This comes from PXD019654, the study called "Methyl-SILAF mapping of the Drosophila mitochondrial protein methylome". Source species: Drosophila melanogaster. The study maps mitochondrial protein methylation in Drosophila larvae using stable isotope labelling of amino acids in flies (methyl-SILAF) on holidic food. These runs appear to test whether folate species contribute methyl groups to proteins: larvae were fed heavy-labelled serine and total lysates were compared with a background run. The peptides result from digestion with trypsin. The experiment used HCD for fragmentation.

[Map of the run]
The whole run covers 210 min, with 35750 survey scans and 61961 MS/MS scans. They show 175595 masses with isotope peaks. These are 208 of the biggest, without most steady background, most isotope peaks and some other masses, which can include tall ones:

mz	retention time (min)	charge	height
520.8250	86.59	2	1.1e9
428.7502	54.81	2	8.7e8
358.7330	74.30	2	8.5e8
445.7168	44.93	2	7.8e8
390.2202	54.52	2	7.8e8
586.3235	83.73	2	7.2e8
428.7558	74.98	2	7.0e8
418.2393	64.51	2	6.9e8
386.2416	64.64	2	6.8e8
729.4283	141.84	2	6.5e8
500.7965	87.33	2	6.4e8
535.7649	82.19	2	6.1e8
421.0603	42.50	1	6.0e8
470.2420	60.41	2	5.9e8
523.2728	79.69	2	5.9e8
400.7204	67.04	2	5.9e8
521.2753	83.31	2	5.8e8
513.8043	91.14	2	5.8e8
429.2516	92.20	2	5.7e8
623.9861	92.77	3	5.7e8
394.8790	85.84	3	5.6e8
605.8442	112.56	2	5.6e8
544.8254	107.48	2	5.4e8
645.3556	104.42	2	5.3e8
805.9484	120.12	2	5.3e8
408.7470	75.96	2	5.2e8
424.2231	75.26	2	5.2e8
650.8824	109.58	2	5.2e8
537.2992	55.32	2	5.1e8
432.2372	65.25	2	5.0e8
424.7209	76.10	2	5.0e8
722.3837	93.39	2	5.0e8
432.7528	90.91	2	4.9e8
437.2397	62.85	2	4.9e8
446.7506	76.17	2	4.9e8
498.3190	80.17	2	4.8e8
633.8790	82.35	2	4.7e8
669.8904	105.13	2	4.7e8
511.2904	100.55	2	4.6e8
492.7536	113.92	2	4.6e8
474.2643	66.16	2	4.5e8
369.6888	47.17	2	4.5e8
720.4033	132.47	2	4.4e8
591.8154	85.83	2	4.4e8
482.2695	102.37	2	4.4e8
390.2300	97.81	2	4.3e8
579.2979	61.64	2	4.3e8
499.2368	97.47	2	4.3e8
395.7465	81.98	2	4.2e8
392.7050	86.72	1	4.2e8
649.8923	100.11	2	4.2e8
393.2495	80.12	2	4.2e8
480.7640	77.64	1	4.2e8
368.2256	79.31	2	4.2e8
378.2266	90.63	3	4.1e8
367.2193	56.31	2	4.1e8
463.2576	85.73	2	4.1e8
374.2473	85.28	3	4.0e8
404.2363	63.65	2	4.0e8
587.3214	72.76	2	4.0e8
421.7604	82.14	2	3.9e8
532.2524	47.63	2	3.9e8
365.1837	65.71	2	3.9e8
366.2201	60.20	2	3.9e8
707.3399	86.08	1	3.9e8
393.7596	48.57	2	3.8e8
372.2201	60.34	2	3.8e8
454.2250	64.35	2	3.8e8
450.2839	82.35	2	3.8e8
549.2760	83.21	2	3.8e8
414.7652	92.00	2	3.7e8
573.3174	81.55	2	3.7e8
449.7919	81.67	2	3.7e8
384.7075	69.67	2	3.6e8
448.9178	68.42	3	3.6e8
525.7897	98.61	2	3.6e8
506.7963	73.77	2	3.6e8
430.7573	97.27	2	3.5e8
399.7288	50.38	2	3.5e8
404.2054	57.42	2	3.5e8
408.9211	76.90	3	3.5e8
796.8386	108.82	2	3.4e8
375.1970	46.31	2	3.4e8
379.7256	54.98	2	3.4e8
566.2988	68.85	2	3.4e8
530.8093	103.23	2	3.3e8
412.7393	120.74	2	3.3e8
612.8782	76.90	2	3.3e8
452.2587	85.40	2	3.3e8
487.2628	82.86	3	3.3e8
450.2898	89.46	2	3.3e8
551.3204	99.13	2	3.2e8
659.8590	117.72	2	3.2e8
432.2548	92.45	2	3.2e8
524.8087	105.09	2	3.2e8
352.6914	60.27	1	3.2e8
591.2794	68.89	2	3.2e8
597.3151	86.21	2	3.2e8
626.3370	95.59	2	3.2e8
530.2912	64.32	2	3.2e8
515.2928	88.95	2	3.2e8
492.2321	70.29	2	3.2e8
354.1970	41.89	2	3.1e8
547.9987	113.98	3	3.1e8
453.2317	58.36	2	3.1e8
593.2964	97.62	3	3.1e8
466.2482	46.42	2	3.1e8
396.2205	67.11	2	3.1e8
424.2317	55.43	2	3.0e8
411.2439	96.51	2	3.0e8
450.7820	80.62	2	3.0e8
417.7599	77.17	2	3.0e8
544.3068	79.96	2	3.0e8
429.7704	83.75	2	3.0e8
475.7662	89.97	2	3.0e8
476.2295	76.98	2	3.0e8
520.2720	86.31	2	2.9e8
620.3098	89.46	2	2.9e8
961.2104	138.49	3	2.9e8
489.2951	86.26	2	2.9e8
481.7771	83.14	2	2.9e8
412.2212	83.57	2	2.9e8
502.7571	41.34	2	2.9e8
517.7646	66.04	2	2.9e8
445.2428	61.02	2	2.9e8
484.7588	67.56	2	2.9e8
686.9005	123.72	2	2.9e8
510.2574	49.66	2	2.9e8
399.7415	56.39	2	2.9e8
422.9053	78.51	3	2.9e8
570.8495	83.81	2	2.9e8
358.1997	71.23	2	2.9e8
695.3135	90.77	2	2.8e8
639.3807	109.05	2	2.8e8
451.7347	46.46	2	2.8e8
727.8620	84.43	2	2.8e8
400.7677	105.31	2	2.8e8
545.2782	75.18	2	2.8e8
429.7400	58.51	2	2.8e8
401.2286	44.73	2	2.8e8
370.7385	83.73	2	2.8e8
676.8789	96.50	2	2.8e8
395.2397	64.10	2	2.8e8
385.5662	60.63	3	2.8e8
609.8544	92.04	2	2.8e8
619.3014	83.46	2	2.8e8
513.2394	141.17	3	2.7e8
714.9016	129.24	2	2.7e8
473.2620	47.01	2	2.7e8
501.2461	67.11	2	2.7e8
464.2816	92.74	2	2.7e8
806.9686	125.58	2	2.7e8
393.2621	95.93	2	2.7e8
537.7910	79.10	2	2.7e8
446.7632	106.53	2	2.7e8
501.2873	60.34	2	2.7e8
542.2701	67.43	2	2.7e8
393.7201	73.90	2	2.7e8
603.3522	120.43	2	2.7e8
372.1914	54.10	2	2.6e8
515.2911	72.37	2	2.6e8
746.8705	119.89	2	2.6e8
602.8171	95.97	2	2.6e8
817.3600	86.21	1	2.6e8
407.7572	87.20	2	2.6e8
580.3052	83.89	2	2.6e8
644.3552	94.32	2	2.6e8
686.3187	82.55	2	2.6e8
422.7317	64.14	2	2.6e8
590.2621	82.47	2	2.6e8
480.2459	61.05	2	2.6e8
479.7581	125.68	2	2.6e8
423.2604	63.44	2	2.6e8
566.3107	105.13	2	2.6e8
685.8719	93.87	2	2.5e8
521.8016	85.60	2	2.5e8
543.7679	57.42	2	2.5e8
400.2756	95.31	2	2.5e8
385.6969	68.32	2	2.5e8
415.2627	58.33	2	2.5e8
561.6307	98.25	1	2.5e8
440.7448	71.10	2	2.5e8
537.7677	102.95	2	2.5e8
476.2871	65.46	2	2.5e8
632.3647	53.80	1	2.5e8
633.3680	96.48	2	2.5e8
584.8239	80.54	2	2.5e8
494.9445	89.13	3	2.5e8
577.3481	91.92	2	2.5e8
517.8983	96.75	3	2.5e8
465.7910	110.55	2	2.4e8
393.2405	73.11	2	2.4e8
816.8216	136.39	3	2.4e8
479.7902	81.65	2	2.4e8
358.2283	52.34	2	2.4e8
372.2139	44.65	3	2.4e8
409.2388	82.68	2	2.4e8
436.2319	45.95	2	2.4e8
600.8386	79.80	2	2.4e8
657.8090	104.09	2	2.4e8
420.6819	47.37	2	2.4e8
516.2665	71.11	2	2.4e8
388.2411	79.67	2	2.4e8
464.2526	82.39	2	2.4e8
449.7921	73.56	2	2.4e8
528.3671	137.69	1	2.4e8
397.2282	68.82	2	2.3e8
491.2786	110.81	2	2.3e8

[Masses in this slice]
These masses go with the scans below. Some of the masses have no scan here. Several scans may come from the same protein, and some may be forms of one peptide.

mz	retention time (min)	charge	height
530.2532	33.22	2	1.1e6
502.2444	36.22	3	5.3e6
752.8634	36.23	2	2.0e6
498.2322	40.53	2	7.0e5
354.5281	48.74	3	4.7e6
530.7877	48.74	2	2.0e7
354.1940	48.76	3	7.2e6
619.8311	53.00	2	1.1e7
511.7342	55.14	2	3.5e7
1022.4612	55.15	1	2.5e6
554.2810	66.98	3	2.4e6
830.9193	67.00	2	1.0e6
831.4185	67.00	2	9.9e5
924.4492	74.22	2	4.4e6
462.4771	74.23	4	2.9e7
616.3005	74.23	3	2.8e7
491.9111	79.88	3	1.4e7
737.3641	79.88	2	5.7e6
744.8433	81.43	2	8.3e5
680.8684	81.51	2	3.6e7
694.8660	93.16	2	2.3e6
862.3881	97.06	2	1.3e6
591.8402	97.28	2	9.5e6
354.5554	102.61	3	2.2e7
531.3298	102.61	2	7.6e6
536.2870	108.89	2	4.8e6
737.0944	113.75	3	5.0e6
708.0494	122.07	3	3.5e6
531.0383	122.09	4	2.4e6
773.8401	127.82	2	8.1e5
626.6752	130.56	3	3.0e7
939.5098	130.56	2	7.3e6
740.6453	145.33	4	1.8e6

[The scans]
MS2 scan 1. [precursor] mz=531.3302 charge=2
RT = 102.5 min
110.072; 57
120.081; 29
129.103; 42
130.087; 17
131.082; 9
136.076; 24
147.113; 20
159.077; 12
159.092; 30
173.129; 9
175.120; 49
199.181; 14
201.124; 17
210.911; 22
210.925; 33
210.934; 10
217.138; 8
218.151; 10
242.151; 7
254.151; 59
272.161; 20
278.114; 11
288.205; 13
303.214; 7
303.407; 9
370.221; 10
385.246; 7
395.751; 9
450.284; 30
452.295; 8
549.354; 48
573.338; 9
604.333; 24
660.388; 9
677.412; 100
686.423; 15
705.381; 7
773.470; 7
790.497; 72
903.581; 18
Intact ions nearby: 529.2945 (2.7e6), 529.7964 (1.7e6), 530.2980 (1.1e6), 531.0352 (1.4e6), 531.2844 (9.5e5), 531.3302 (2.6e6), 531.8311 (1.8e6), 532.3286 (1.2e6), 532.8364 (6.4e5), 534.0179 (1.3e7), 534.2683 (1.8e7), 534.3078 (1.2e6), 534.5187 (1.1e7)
Explained peaks: 175.120: y1, 303.214: y2, 450.284: y3, 549.354: y4, 677.412: y5, 790.497: y6, 395.751: y6^2+, 903.581: y7, 452.295: y7^2+, 159.077: b2, 272.161: b3, 385.246: b4, 660.388: y5-NH3, 773.470: y6-NH3, 254.151: b3-H2O, 131.082: a2, 173.129: internal SL-CO, 201.124: internal SL, 242.151: internal LQ, 120.081: F immonium
Plausible peptides:
1. ASLLQVFKR (prob. 0.99)
Source protein: GrpE protein homolog, mitochondrial (Roe1, P48604)

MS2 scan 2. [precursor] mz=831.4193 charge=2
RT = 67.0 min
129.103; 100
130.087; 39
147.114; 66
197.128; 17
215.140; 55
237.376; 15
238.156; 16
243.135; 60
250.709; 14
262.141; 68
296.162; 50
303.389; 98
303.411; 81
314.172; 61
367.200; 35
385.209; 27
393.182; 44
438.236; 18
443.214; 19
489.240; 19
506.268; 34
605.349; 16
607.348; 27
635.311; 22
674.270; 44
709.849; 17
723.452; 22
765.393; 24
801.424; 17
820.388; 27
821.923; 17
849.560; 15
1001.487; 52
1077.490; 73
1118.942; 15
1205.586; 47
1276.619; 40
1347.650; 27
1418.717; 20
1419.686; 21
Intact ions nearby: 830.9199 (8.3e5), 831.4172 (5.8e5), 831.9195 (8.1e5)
Explained peaks: 147.114: y1, 262.141: y2, 393.182: y3, 506.268: y4, 635.311: y5, 820.388: y7, 1077.490: y9, 1205.586: y10, 1276.619: y11, 1347.650: y12, 1418.717: y13, 709.849: y13^2+, 243.135: b2, 314.172: b3, 385.209: b4, 129.103: y1-H2O, 130.087: y1-NH3, 489.240: y4-NH3, 296.162: b3-H2O, 367.200: b4-H2O, 438.236: b5-H2O, 215.140: a2, 821.923: p-H2O^2+
Plausible peptides:
1. ELAAAKEQNAELMDK via the M+1 peak (prob. 0.99)
Source protein: GrpE protein homolog, mitochondrial (Roe1, P48604)

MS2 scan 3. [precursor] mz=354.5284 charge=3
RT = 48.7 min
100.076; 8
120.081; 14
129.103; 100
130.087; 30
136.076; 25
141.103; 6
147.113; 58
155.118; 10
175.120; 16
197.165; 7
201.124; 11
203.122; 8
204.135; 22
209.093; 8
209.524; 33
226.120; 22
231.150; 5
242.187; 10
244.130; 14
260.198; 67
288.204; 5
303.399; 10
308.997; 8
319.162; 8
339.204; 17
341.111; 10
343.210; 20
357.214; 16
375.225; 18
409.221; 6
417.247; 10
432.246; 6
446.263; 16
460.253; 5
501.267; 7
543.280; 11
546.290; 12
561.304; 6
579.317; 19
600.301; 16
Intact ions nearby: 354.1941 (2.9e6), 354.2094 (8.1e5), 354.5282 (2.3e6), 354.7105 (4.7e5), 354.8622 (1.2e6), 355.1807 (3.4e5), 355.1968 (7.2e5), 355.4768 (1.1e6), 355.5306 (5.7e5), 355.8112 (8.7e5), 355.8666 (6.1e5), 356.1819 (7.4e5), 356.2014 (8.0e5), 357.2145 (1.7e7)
Explained peaks: 147.113: y1, 260.198: y2, 375.225: y3, 446.263: y4, 409.221: y8^2+, 244.130: b2, 357.214: b3, 501.267: b5, 129.103: y1-H2O, 130.087: y1-NH3, 242.187: y2-H2O, 543.280: y5-NH3, 600.301: y6-NH3, 226.120: b2-H2O, 339.204: b3-H2O, 201.124: internal LS
Plausible peptides:
1. DKLSGNADLK via the M+1 peak (prob. 0.99)
Source protein: GrpE protein homolog, mitochondrial (Roe1, P48604)

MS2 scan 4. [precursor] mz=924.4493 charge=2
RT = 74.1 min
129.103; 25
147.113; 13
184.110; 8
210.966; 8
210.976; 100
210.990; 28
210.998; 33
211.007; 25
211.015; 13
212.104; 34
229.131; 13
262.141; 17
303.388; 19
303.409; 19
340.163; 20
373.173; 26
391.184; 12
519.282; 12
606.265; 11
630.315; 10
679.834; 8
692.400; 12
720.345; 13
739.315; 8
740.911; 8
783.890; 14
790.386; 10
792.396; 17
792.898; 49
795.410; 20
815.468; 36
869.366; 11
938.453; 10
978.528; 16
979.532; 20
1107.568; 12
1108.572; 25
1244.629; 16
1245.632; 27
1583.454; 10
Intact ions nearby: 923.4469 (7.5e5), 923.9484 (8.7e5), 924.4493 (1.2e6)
Explained peaks: 147.113: y1, 262.141: y2, 391.184: y3, 519.282: y4, 978.528: y8, 1107.568: y9, 1244.629: y10, 792.396: y13^2+, 739.315: b6, 129.103: y1-H2O, 373.173: y3-H2O, 630.315: y5-NH3, 783.890: y13-NH3^2+, 340.163: internal PNQ, 606.265: internal PNQHE, 792.898: y13^2+ 13C, 979.532: y8 13C, 1108.572: y9 13C, 1245.632: y10 13C
Plausible peptides:
1. FDPNQHEALFQKEDK via the M+2 peak (prob. 0.99)
Source protein: GrpE protein homolog, mitochondrial (Roe1, P48604)

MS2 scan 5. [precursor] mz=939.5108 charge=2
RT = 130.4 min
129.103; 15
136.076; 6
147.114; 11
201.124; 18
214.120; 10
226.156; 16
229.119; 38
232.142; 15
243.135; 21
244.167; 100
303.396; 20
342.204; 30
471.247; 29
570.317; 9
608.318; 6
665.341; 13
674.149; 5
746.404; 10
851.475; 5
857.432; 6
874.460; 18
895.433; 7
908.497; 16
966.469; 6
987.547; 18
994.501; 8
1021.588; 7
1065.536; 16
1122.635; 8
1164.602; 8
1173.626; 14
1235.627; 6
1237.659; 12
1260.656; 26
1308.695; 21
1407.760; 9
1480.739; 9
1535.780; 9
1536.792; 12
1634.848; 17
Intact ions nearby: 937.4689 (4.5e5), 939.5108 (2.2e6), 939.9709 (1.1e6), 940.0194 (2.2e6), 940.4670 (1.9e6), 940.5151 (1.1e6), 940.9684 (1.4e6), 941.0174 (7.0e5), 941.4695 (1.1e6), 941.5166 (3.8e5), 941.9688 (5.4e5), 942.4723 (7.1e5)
Explained peaks: 147.114: y1, 244.167: y2, 851.475: y8, 908.497: y9, 1021.588: y10, 1122.635: y11, 1237.659: y12, 1308.695: y13, 1407.760: y14, 1536.792: y15, 229.119: b2, 342.204: b3, 471.247: b4, 570.317: b5, 857.432: b8, 1164.602: b11, 1235.627: b12, 1535.780: b15, 1634.848: b16, 129.103: y1-H2O, 226.156: y2-H2O, 201.124: a2, 243.135: internal LE
Plausible peptides:
1. DLLEVADTLGHATQAVPK (prob. 0.99)
Source protein: GrpE protein homolog, mitochondrial (Roe1, P48604)

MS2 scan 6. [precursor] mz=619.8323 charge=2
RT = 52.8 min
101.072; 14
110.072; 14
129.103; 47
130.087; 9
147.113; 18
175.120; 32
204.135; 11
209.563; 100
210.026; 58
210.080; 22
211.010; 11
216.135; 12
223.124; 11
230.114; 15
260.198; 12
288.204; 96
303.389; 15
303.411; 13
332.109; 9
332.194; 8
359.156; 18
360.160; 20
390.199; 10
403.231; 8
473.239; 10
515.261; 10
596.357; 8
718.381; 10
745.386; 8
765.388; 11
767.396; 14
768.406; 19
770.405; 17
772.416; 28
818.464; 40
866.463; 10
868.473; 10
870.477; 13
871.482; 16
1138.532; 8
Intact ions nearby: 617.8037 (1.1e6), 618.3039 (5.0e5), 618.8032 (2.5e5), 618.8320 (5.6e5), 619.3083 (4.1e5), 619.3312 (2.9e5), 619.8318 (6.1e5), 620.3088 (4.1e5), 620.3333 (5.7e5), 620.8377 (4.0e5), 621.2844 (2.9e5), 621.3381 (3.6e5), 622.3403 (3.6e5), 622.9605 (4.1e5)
Explained peaks: -
Plausible peptides: no reliable match

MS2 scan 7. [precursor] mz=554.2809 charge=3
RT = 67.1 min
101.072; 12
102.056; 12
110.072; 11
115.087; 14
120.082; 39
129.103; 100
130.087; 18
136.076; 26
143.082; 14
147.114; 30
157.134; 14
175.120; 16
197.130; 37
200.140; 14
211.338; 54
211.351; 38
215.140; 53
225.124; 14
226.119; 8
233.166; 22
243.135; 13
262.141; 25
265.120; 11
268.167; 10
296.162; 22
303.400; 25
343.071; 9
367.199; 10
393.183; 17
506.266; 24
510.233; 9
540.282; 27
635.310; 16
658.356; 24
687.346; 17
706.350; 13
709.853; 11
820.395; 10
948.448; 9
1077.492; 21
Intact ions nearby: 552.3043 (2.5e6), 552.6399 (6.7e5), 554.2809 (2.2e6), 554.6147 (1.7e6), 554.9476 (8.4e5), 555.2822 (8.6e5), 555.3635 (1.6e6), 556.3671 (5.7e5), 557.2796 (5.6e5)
Explained peaks: 147.114: y1, 262.141: y2, 393.183: y3, 506.266: y4, 635.310: y5, 706.350: y6, 820.395: y7, 948.448: y8, 1077.492: y9, 709.853: y13^2+, 243.135: b2, 129.103: y1-H2O, 130.087: y1-NH3, 225.124: b2-H2O, 296.162: b3-H2O, 367.199: b4-H2O, 102.056: a1, 215.140: a2, 101.072: Q immonium
Plausible peptides:
1. ELAAAKEQNAELMDK (prob. 0.99)
Source protein: GrpE protein homolog, mitochondrial (Roe1, P48604)

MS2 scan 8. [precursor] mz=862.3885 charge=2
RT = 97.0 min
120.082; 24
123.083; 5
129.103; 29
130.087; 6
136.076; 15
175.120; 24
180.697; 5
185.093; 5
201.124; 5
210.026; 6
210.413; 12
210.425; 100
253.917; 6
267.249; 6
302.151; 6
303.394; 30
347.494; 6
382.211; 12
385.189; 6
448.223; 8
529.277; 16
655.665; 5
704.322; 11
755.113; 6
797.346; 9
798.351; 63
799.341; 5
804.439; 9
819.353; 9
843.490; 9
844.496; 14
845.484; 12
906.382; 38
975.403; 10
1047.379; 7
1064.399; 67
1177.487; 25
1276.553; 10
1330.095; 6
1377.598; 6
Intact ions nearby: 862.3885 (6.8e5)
Explained peaks: -
Plausible peptides: none found

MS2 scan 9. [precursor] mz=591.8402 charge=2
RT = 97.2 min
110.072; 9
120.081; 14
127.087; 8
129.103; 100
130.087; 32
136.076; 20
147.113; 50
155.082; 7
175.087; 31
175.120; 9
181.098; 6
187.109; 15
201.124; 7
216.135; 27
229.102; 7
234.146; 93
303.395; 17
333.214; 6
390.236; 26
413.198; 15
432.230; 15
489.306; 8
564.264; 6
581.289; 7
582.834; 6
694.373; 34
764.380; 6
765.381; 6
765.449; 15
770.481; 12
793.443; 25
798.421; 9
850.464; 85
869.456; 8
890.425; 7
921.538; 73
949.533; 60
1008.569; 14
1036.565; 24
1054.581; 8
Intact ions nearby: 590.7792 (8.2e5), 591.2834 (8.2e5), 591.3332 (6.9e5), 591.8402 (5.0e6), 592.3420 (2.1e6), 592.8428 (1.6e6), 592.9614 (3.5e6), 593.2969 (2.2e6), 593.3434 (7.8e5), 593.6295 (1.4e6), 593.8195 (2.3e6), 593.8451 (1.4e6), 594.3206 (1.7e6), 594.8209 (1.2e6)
Explained peaks: 147.113: y1, 234.146: y2, 333.214: y3, 390.236: y4, 489.306: y5, 770.481: y8, 413.198: b3, 581.289: b5, 694.373: b6, 793.443: b7, 850.464: b8, 949.533: b9, 1036.565: b10, 129.103: y1-H2O, 130.087: y1-NH3, 216.135: y2-H2O, 564.264: b5-NH3, 229.102: a2, 765.449: a7, 921.538: a9, 1008.569: a10, 582.834: p-H2O^2+, 187.109: internal VS
Plausible peptides:
1. C[Pyro-carbamidomethyl]IRPALVGVSK (prob. 0.70)
Source protein: GrpE protein homolog, mitochondrial (Roe1, P48604), if the peptide is right

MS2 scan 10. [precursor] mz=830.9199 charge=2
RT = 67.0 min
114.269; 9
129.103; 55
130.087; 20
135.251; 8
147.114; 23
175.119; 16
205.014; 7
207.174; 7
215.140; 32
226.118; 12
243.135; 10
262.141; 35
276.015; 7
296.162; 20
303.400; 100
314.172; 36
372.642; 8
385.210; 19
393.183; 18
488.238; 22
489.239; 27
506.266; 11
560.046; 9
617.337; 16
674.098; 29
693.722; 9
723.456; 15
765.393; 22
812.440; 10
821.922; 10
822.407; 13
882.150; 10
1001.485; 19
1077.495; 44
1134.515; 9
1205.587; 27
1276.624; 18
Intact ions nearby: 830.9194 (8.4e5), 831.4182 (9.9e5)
The same neutral mass as scan 7, at another charge and at about the same time. Recurring here: that scan's b2, y1, y2, y3, y4 and y9.
Explained peaks: 147.114: y1, 262.141: y2, 393.183: y3, 506.266: y4, 1077.495: y9, 1205.587: y10, 1276.624: y11, 243.135: b2, 314.172: b3, 385.210: b4, 129.103: y1-H2O, 130.087: y1-NH3, 489.239: y4-NH3, 296.162: b3-H2O, 215.140: a2, 822.407: p-NH3^2+
Plausible peptides:
1. ELAAAKEQNAELMDK (prob. 0.99)
Source protein: GrpE protein homolog, mitochondrial (Roe1, P48604)

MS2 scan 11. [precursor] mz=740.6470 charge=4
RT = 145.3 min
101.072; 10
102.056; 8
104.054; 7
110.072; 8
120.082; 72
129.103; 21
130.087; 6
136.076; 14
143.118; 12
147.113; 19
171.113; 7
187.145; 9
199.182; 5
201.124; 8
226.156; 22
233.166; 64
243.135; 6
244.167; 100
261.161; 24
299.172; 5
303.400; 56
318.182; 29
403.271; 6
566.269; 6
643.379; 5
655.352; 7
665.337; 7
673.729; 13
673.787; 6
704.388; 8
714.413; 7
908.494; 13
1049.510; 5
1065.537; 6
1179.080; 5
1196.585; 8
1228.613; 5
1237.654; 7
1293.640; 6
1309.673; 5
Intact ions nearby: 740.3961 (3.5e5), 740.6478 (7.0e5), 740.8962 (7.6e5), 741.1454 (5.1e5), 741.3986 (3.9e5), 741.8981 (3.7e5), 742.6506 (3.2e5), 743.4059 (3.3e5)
Explained peaks: 147.113: y1, 244.167: y2, 643.379: y6, 714.413: y7, 908.494: y9, 1237.654: y12, 704.388: y14^2+, 261.161: b2, 318.182: b3, 1196.585: b10, 1309.673: b11, 129.103: y1-H2O, 130.087: y1-NH3, 226.156: y2-H2O, 233.166: a2, 143.118: internal GI-CO, 171.113: internal GI, 243.135: internal LE, 299.172: internal GIQ, 101.072: Q immonium, 102.056: E immonium, 110.072: H immonium, 120.082: F immonium
Plausible peptides:
1. IFGIQSFC[Carbamidomethyl]KDLLEVADTLGHATQAVPK via the M+1 peak (prob. 0.90)
Source protein: GrpE protein homolog, mitochondrial (Roe1, P48604)

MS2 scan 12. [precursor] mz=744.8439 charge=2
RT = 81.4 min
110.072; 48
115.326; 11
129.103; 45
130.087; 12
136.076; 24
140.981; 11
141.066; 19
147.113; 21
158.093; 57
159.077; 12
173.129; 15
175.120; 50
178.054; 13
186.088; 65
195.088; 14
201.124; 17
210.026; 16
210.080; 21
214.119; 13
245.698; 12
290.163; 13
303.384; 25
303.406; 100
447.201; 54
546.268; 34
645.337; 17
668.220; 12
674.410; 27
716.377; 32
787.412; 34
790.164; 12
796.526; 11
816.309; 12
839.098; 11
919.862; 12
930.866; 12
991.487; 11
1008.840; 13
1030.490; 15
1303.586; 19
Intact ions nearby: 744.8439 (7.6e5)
Explained peaks: -
Plausible peptides: unidentified

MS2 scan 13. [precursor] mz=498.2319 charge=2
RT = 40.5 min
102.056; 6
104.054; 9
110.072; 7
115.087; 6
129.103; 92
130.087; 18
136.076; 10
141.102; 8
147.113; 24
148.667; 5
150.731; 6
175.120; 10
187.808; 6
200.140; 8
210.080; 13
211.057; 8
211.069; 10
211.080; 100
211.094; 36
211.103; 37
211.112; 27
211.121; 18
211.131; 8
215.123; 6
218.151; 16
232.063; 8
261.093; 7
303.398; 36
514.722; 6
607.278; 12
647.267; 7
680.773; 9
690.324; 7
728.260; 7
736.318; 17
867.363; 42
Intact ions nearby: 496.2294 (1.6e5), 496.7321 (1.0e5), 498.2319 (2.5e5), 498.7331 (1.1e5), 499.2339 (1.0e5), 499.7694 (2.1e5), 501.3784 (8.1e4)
Explained peaks: 147.113: y1, 218.151: y2, 607.278: y5, 736.318: y6, 867.363: y7, 647.267: b5, 129.103: y1-H2O, 130.087: y1-NH3, 200.140: y2-H2O, 102.056: E immonium, 104.054: M immonium
Plausible peptides:
1. KMEEEMAK (prob. 0.99)
Source protein: RE23625p (HspB8, Q8IQW5)

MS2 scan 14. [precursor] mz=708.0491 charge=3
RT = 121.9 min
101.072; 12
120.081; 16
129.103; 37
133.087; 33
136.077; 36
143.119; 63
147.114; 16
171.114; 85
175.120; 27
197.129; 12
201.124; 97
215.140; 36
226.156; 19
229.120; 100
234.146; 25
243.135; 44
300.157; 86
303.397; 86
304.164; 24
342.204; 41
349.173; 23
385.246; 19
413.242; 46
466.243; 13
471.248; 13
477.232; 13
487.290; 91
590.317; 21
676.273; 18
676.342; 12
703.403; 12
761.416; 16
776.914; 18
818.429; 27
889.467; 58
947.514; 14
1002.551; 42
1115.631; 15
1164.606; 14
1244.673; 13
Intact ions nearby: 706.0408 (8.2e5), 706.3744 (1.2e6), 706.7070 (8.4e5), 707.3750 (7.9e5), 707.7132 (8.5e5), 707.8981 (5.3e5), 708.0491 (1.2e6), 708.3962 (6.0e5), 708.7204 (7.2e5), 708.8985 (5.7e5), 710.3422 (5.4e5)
Explained peaks: 147.114: y1, 487.290: y4, 229.120: b2, 342.204: b3, 471.248: b4, 1164.606: b11, 129.103: y1-H2O, 201.124: a2, 300.157: internal EVA, 413.242: internal LEVA, 101.072: Q immonium
Plausible peptides:
1. DLLEVADTLGHATQAVPKDK via the M+1 peak (prob. 0.85)
Source protein: GrpE protein homolog, mitochondrial (Roe1, P48604)

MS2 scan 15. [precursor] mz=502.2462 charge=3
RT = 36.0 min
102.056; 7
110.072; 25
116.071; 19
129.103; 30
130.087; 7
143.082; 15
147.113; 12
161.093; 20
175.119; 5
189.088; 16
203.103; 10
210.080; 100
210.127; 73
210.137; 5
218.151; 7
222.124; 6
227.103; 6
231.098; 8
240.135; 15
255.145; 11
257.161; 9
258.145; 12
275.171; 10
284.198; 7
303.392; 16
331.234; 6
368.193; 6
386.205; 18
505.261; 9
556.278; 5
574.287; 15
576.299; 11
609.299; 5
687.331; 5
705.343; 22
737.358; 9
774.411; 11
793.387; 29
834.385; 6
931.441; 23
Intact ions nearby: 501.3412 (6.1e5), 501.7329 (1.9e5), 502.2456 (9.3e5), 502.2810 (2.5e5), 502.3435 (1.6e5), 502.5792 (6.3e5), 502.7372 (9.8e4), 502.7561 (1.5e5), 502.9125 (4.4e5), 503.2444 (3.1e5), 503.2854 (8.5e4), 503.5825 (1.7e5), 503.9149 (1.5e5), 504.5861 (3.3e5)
Explained peaks: 147.113: y1, 275.171: y2, 505.261: y4, 576.299: y5, 705.343: y6, 834.385: y7, 931.441: y8, 189.088: b2, 574.287: b5, 129.103: y1-H2O, 130.087: y1-NH3, 257.161: y2-H2O, 258.145: y2-NH3, 386.205: y3-H2O, 687.331: y6-H2O, 556.278: b5-H2O, 161.093: a2, 102.056: E immonium
Plausible peptides:
1. STEKQPEEATEQK (prob. 0.99)
Source protein: GrpE protein homolog, mitochondrial (Roe1, P48604)

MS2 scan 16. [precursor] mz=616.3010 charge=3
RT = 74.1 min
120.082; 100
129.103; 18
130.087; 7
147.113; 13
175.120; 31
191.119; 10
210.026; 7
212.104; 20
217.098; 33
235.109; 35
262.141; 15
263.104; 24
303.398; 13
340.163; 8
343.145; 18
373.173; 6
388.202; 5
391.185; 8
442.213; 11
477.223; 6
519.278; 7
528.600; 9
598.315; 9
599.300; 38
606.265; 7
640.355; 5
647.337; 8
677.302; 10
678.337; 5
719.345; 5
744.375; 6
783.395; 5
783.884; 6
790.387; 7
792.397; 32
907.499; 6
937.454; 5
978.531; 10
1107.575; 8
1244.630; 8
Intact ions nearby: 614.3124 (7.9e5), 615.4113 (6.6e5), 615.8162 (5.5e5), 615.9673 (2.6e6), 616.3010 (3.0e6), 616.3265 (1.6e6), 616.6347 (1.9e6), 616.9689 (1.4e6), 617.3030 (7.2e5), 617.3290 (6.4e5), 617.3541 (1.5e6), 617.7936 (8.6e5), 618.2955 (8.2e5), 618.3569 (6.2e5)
Explained peaks: 147.113: y1, 262.141: y2, 391.185: y3, 519.278: y4, 647.337: y5, 907.499: y7, 978.531: y8, 1107.575: y9, 1244.630: y10, 792.397: y13^2+, 528.600: y13^3+, 263.104: b2, 129.103: y1-H2O, 130.087: y1-NH3, 373.173: y3-H2O, 678.337: y11-NH3^2+, 783.395: y13-H2O^2+, 719.345: b12-H2O^2+, 235.109: a2, 212.104: internal PN, 340.163: internal PNQ, 477.223: internal PNQH, 606.265: internal PNQHE, 677.302: internal PNQHEA, 120.082: F immonium
Plausible peptides:
1. FDPNQHEALFQKEDK via the M+1 peak (prob. 0.99)
Source protein: GrpE protein homolog, mitochondrial (Roe1, P48604)

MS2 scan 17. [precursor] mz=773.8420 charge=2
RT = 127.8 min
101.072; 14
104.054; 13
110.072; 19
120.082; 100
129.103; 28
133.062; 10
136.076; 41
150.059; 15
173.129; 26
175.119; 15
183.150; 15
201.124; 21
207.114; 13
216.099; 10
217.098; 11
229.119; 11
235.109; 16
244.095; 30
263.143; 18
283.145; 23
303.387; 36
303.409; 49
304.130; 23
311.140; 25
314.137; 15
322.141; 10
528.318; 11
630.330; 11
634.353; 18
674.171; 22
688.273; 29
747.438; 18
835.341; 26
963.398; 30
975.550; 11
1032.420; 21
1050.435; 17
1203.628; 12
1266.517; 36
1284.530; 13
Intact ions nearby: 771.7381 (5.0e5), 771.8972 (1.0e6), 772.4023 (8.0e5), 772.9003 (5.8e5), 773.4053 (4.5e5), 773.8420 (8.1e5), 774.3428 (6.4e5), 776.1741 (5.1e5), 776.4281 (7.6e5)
Explained peaks: 150.059: y1, 263.143: y2, 688.273: b6, 835.341: b7, 963.398: b8, 1050.435: b9, 1284.530: b11, 1032.420: b9-H2O, 1266.517: b11-H2O, 173.129: internal SI-CO, 201.124: internal SI, 207.114: internal SF-CO, 216.099: internal QS, 217.098: internal SF-H2O, 235.109: internal SF, 283.145: internal YF-CO, 304.130: internal SFS-H2O, 311.140: internal YF, 322.141: internal SFS, 101.072: Q immonium, 104.054: M immonium, 110.072: H immonium, 120.082: F immonium, 136.076: Y immonium
Plausible peptides:
1. THGNDYFQSFSIM (prob. 0.99)
Source protein: NADH-ubiquinone oxidoreductase chain 4L (mt:ND4L, P18934)

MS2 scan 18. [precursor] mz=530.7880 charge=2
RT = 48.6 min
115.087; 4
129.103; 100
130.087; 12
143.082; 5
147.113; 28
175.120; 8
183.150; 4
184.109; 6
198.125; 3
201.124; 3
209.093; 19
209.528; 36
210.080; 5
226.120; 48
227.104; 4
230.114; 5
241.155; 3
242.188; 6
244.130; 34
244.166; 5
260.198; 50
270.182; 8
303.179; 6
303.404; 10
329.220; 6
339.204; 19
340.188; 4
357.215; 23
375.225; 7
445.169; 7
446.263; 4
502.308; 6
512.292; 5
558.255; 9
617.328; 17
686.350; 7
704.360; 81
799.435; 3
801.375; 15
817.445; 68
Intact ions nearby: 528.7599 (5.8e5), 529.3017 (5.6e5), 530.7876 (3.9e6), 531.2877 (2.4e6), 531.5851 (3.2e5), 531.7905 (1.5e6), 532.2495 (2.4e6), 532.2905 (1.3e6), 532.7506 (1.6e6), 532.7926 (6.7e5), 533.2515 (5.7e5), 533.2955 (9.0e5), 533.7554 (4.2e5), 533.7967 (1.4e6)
Explained peaks: 147.113: y1, 260.198: y2, 375.225: y3, 446.263: y4, 617.328: y6, 704.360: y7, 817.445: y8, 244.130: b2, 357.215: b3, 686.350: b7, 801.375: b8, 129.103: y1-H2O, 130.087: y1-NH3, 242.188: y2-H2O, 799.435: y8-H2O, 226.120: b2-H2O, 227.104: b2-NH3, 339.204: b3-H2O, 340.188: b3-NH3, 329.220: a3, 201.124: internal LS
Plausible peptides:
1. DKLSGNADLK (prob. 0.99)
Source protein: GrpE protein homolog, mitochondrial (Roe1, P48604)

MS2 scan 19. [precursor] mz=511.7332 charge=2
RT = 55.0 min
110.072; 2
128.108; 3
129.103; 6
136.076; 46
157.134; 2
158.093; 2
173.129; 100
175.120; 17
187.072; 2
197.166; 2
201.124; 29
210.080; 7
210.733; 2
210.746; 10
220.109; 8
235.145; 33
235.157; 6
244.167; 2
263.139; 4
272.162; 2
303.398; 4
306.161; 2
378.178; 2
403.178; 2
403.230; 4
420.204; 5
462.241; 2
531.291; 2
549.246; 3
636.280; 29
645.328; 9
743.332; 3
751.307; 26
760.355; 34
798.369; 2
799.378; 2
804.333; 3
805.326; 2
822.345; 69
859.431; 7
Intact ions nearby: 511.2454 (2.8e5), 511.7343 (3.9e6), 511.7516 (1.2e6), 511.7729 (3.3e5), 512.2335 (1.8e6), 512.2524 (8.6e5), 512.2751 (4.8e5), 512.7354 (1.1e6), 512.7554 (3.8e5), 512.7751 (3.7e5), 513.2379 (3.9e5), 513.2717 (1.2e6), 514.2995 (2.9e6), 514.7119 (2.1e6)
Explained peaks: 175.120: y1, 306.161: y2, 420.204: y3, 549.246: y4, 636.280: y5, 751.307: y6, 822.345: y7, 201.124: b2, 272.162: b3, 158.093: y1-NH3, 403.178: y3-NH3, 804.333: y7-H2O, 805.326: y7-NH3, 173.129: a2, 244.167: a3, 187.072: internal AD
Plausible peptides:
1. SLADSENMR (prob. 0.99)
Source protein: GrpE protein homolog, mitochondrial (Roe1, P48604)

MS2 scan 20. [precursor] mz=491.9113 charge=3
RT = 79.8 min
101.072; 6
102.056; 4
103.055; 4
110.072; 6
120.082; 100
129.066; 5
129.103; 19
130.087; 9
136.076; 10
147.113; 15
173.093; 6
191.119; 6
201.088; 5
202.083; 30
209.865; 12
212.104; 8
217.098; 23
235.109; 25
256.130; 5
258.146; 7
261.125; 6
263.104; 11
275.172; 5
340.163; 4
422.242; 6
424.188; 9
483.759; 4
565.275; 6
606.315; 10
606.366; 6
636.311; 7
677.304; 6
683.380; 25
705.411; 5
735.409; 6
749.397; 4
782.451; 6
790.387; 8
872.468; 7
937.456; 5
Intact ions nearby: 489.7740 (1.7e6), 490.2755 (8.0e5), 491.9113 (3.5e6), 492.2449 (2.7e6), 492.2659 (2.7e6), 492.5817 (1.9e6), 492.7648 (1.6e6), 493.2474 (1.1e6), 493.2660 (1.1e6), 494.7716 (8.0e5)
Explained peaks: 147.113: y1, 275.172: y2, 422.242: y3, 606.366: y5, 735.409: y6, 872.468: y7, 606.315: y10^2+, 263.104: b2, 129.103: y1-H2O, 130.087: y1-NH3, 258.146: y2-NH3, 235.109: a2, 173.093: internal EA-CO, 201.088: internal EA, 212.104: internal PN, 340.163: internal PNQ, 677.304: internal PNQHEA, 101.072: Q immonium, 102.056: E immonium, 110.072: H immonium, 120.082: F immonium
Plausible peptides:
1. FDPNQHEALFQK (prob. 0.99)
Source protein: GrpE protein homolog, mitochondrial (Roe1, P48604)

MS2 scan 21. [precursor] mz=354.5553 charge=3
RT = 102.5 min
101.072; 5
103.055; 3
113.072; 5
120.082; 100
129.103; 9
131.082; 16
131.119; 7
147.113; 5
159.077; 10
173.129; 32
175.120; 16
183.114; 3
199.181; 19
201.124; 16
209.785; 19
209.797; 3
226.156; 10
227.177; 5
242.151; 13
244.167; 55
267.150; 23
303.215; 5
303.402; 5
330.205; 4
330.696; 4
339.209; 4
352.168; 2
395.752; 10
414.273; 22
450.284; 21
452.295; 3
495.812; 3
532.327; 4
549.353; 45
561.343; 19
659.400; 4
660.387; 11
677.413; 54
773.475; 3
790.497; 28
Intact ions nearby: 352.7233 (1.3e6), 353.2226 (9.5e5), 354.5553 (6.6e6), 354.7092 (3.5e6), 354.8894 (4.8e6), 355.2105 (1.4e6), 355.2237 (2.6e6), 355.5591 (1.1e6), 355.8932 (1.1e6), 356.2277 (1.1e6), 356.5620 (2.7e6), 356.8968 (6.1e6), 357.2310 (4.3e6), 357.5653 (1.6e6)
The same neutral mass as scan 1, in a different charge state and at about the same time. Shared peaks include scan 1's y1, y2, y3, y4, y5, y6, y6^2+ and y7^2+.
Explained peaks: 175.120: y1, 303.215: y2, 450.284: y3, 549.353: y4, 677.413: y5, 339.209: y5^2+, 790.497: y6, 395.752: y6^2+, 452.295: y7^2+, 495.812: y8^2+, 159.077: b2, 532.327: y4-NH3, 660.387: y5-NH3, 330.696: y5-NH3^2+, 773.475: y6-NH3, 131.082: a2, 244.167: a3, 173.129: internal SL-CO, 183.114: internal SL-H2O, 199.181: internal LL-CO, 201.124: internal SL, 227.177: internal LL, 242.151: internal LQ, 101.072: Q immonium, 120.082: F immonium
Plausible peptides:
1. ASLLQVFKR (prob. 0.99)
Source protein: GrpE protein homolog, mitochondrial (Roe1, P48604)

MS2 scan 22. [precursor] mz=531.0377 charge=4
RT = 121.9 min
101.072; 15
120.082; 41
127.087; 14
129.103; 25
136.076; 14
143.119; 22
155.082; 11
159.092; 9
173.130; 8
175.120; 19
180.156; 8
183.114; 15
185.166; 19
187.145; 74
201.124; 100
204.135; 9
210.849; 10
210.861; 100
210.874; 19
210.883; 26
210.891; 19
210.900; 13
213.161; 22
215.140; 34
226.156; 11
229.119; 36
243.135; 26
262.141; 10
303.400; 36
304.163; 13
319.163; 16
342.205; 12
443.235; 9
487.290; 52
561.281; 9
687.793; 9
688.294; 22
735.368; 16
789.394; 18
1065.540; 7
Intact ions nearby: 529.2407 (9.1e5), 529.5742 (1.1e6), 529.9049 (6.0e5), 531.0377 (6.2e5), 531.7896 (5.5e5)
Relative to scan 5, the neutral mass is about 243.11 Da heavier. Shared peaks include that scan's b2 and b3. Moved by the same mass: that scan's y2 to 487.290 (y4 here).
Explained peaks: 262.141: y2, 487.290: y4, 229.119: b2, 342.205: b3, 129.103: y1-H2O, 201.124: a2, 101.072: Q immonium
Plausible peptides:
1. DLLEVADTLGHATQAVPKDK (prob. 0.60)
Source protein: GrpE protein homolog, mitochondrial (Roe1, P48604), if the peptide is right

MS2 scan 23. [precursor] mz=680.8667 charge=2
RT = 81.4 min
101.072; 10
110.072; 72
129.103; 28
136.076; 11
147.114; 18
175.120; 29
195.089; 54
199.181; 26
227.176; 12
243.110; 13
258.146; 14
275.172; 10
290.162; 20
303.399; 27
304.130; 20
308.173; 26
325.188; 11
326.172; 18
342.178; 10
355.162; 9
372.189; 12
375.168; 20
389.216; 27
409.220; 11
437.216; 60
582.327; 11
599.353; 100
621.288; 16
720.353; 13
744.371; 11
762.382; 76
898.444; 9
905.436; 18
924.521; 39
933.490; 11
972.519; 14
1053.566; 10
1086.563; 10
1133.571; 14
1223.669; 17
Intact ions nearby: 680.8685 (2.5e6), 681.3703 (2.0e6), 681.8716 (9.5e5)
Explained peaks: 147.114: y1, 275.172: y2, 389.216: y3, 599.353: y5, 924.521: y8, 1053.566: y9, 1223.669: y11, 195.089: b2, 308.173: b3, 437.216: b4, 762.382: b7, 972.519: b9, 1086.563: b10, 129.103: y1-H2O, 258.146: y2-NH3, 372.189: y3-NH3, 582.327: y5-NH3, 290.162: b3-H2O, 744.371: b7-H2O, 409.220: a4, 243.110: internal NQ, 325.188: internal PIN, 326.172: internal PLD, 101.072: Q immonium, 110.072: H immonium
Plausible peptides:
1. HGLEPLDPINQK (prob. 0.99)
Source protein: GrpE protein homolog, mitochondrial (Roe1, P48604)

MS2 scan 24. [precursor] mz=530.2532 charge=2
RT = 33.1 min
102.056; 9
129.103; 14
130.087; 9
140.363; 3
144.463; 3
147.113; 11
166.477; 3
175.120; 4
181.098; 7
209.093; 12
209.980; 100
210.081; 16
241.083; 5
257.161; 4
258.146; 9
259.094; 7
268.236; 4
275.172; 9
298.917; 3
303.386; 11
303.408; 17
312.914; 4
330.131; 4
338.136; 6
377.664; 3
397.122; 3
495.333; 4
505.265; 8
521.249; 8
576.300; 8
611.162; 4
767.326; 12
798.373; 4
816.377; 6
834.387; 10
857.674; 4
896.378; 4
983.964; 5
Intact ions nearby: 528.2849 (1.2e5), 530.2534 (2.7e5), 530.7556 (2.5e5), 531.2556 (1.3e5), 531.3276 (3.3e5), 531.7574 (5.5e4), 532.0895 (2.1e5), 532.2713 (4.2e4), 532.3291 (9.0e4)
Against scan 15, this peptide measures about 445.22 Da lighter. Recurring here: scan 15's y1, y2, y4, y5 and y7.
Explained peaks: 147.113: y1, 275.172: y2, 505.265: y4, 576.300: y5, 834.387: y7, 129.103: y1-H2O, 130.087: y1-NH3, 257.161: y2-H2O, 258.146: y2-NH3, 816.377: y7-H2O, 209.093: b2-NH3, 338.136: b3-NH3, 767.326: b7-H2O, 521.249: p-H2O^2+, 330.131: internal EEA, 102.056: E immonium
Plausible peptides:
1. QPEEATEQK (prob. 0.99)
Source protein: GrpE protein homolog, mitochondrial (Roe1, P48604)

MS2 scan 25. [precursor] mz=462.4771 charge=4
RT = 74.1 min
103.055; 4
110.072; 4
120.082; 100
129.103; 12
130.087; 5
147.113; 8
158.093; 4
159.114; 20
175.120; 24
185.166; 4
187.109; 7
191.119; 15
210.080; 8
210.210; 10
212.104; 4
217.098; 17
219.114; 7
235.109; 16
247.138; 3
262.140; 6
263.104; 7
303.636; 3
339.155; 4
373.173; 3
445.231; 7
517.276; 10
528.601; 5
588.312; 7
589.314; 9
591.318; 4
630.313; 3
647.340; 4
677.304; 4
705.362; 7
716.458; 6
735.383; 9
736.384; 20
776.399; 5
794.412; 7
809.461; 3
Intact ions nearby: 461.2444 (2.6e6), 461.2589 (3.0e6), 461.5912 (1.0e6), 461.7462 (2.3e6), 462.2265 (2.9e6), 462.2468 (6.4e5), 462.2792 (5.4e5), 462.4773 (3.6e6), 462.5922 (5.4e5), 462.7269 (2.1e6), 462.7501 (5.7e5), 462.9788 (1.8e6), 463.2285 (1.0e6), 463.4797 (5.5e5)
Explained peaks: 147.113: y1, 262.140: y2, 647.340: y5, 794.412: y6, 528.601: y13^3+, 263.104: b2, 129.103: y1-H2O, 130.087: y1-NH3, 373.173: y3-H2O, 630.313: y5-NH3, 776.399: y6-H2O, 235.109: a2, 212.104: internal PN, 677.304: internal PNQHEA, 110.072: H immonium, 120.082: F immonium
Plausible peptides:
1. FDPNQHEALFQKEDK via the M+1 peak (prob. 0.90)
Source protein: GrpE protein homolog, mitochondrial (Roe1, P48604)

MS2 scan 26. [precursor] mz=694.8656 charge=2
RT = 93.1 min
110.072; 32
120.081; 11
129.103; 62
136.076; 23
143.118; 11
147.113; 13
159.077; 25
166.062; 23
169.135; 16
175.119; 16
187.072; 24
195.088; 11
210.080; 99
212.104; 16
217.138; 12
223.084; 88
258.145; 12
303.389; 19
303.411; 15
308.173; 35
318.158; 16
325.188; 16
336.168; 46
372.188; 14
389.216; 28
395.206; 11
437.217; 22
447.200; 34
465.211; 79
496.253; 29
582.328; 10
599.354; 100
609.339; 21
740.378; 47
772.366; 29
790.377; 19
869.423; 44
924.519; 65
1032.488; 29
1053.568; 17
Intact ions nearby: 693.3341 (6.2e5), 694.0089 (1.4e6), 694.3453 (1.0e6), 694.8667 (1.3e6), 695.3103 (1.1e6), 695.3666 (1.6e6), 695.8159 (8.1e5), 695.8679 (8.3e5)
Against scan 23, this peptide measures about 28.00 Da heavier. Shared peaks include scan 23's y1, y3, y5, y8 and y9. Shifted by that mass: that scan's b2 to 223.084, b3 to 336.168, b4 to 465.211, b7 to 790.377.
Explained peaks: 147.113: y1, 389.216: y3, 599.354: y5, 924.519: y8, 1053.568: y9, 166.062: b1, 223.084: b2, 336.168: b3, 465.211: b4, 790.377: b7, 129.103: y1-H2O, 258.145: y2-NH3, 372.188: y3-NH3, 582.328: y5-NH3, 318.158: b3-H2O, 447.200: b4-H2O, 772.366: b7-H2O, 869.423: b8-H2O, 195.088: a2, 308.173: a3, 437.217: a4, 325.188: internal PIN, 110.072: H immonium
Plausible peptides:
1. [Formyl]-HGLEPLDPINQK (prob. 0.85)
Source protein: GrpE protein homolog, mitochondrial (Roe1, P48604)

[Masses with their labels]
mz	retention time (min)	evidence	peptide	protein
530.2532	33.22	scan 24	QPEEATEQK	Roe1
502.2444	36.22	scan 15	STEKQPEEATEQK	Roe1
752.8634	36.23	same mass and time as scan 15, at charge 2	STEKQPEEATEQK	Roe1
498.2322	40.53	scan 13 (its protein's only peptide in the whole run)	KMEEEMAK	HspB8 (rests on one peptide)
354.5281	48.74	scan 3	DKLSGNADLK via the M+1 peak	Roe1
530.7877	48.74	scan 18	DKLSGNADLK	Roe1
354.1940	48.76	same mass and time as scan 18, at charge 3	DKLSGNADLK	Roe1
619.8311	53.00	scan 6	not assigned	-
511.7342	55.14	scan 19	SLADSENMR	Roe1
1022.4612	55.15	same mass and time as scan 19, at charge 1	SLADSENMR	Roe1
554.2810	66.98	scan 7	ELAAAKEQNAELMDK	Roe1
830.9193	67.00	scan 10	ELAAAKEQNAELMDK	Roe1
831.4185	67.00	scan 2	ELAAAKEQNAELMDK via the M+1 peak	Roe1
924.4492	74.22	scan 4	FDPNQHEALFQKEDK via the M+2 peak	Roe1
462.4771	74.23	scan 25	FDPNQHEALFQKEDK via the M+1 peak	Roe1
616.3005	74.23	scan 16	FDPNQHEALFQKEDK via the M+1 peak	Roe1
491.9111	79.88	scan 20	FDPNQHEALFQK	Roe1
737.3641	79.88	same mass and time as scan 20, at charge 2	FDPNQHEALFQK	Roe1
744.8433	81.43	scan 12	not assigned	-
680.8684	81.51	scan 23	HGLEPLDPINQK	Roe1
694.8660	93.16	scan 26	[Formyl]-HGLEPLDPINQK	Roe1
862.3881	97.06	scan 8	not assigned	-
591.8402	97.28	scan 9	C[Pyro-carbamidomethyl]IRPALVGVSK (uncertain)	Roe1, if the peptide is right
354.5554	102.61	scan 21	ASLLQVFKR	Roe1
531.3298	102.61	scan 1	ASLLQVFKR	Roe1
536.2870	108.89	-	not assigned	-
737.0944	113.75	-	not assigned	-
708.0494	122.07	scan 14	DLLEVADTLGHATQAVPKDK via the M+1 peak	Roe1
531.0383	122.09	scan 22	DLLEVADTLGHATQAVPKDK (uncertain)	Roe1, if the peptide is right
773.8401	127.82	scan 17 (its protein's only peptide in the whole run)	THGNDYFQSFSIM	mt:ND4L (rests on one peptide)
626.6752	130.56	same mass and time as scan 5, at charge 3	DLLEVADTLGHATQAVPK	Roe1
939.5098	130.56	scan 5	DLLEVADTLGHATQAVPK	Roe1
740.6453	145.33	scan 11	IFGIQSFC[Carbamidomethyl]KDLLEVADTLGHATQAVPK via the M+1 peak	Roe1

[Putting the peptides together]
- Scans 1, 2, 3, 4, 5, 7, 10, 11, 14, 15, 16, 18, 19, 20, 21, 23, 24, 25 and 26: 12 peptides of GrpE protein homolog, mitochondrial (Roe1, P48604). These scans cover residues 35-47, 61-75, 79-87, 99-135 and 146-181 of its 213 residues. Scans 9 and 22 may belong here too.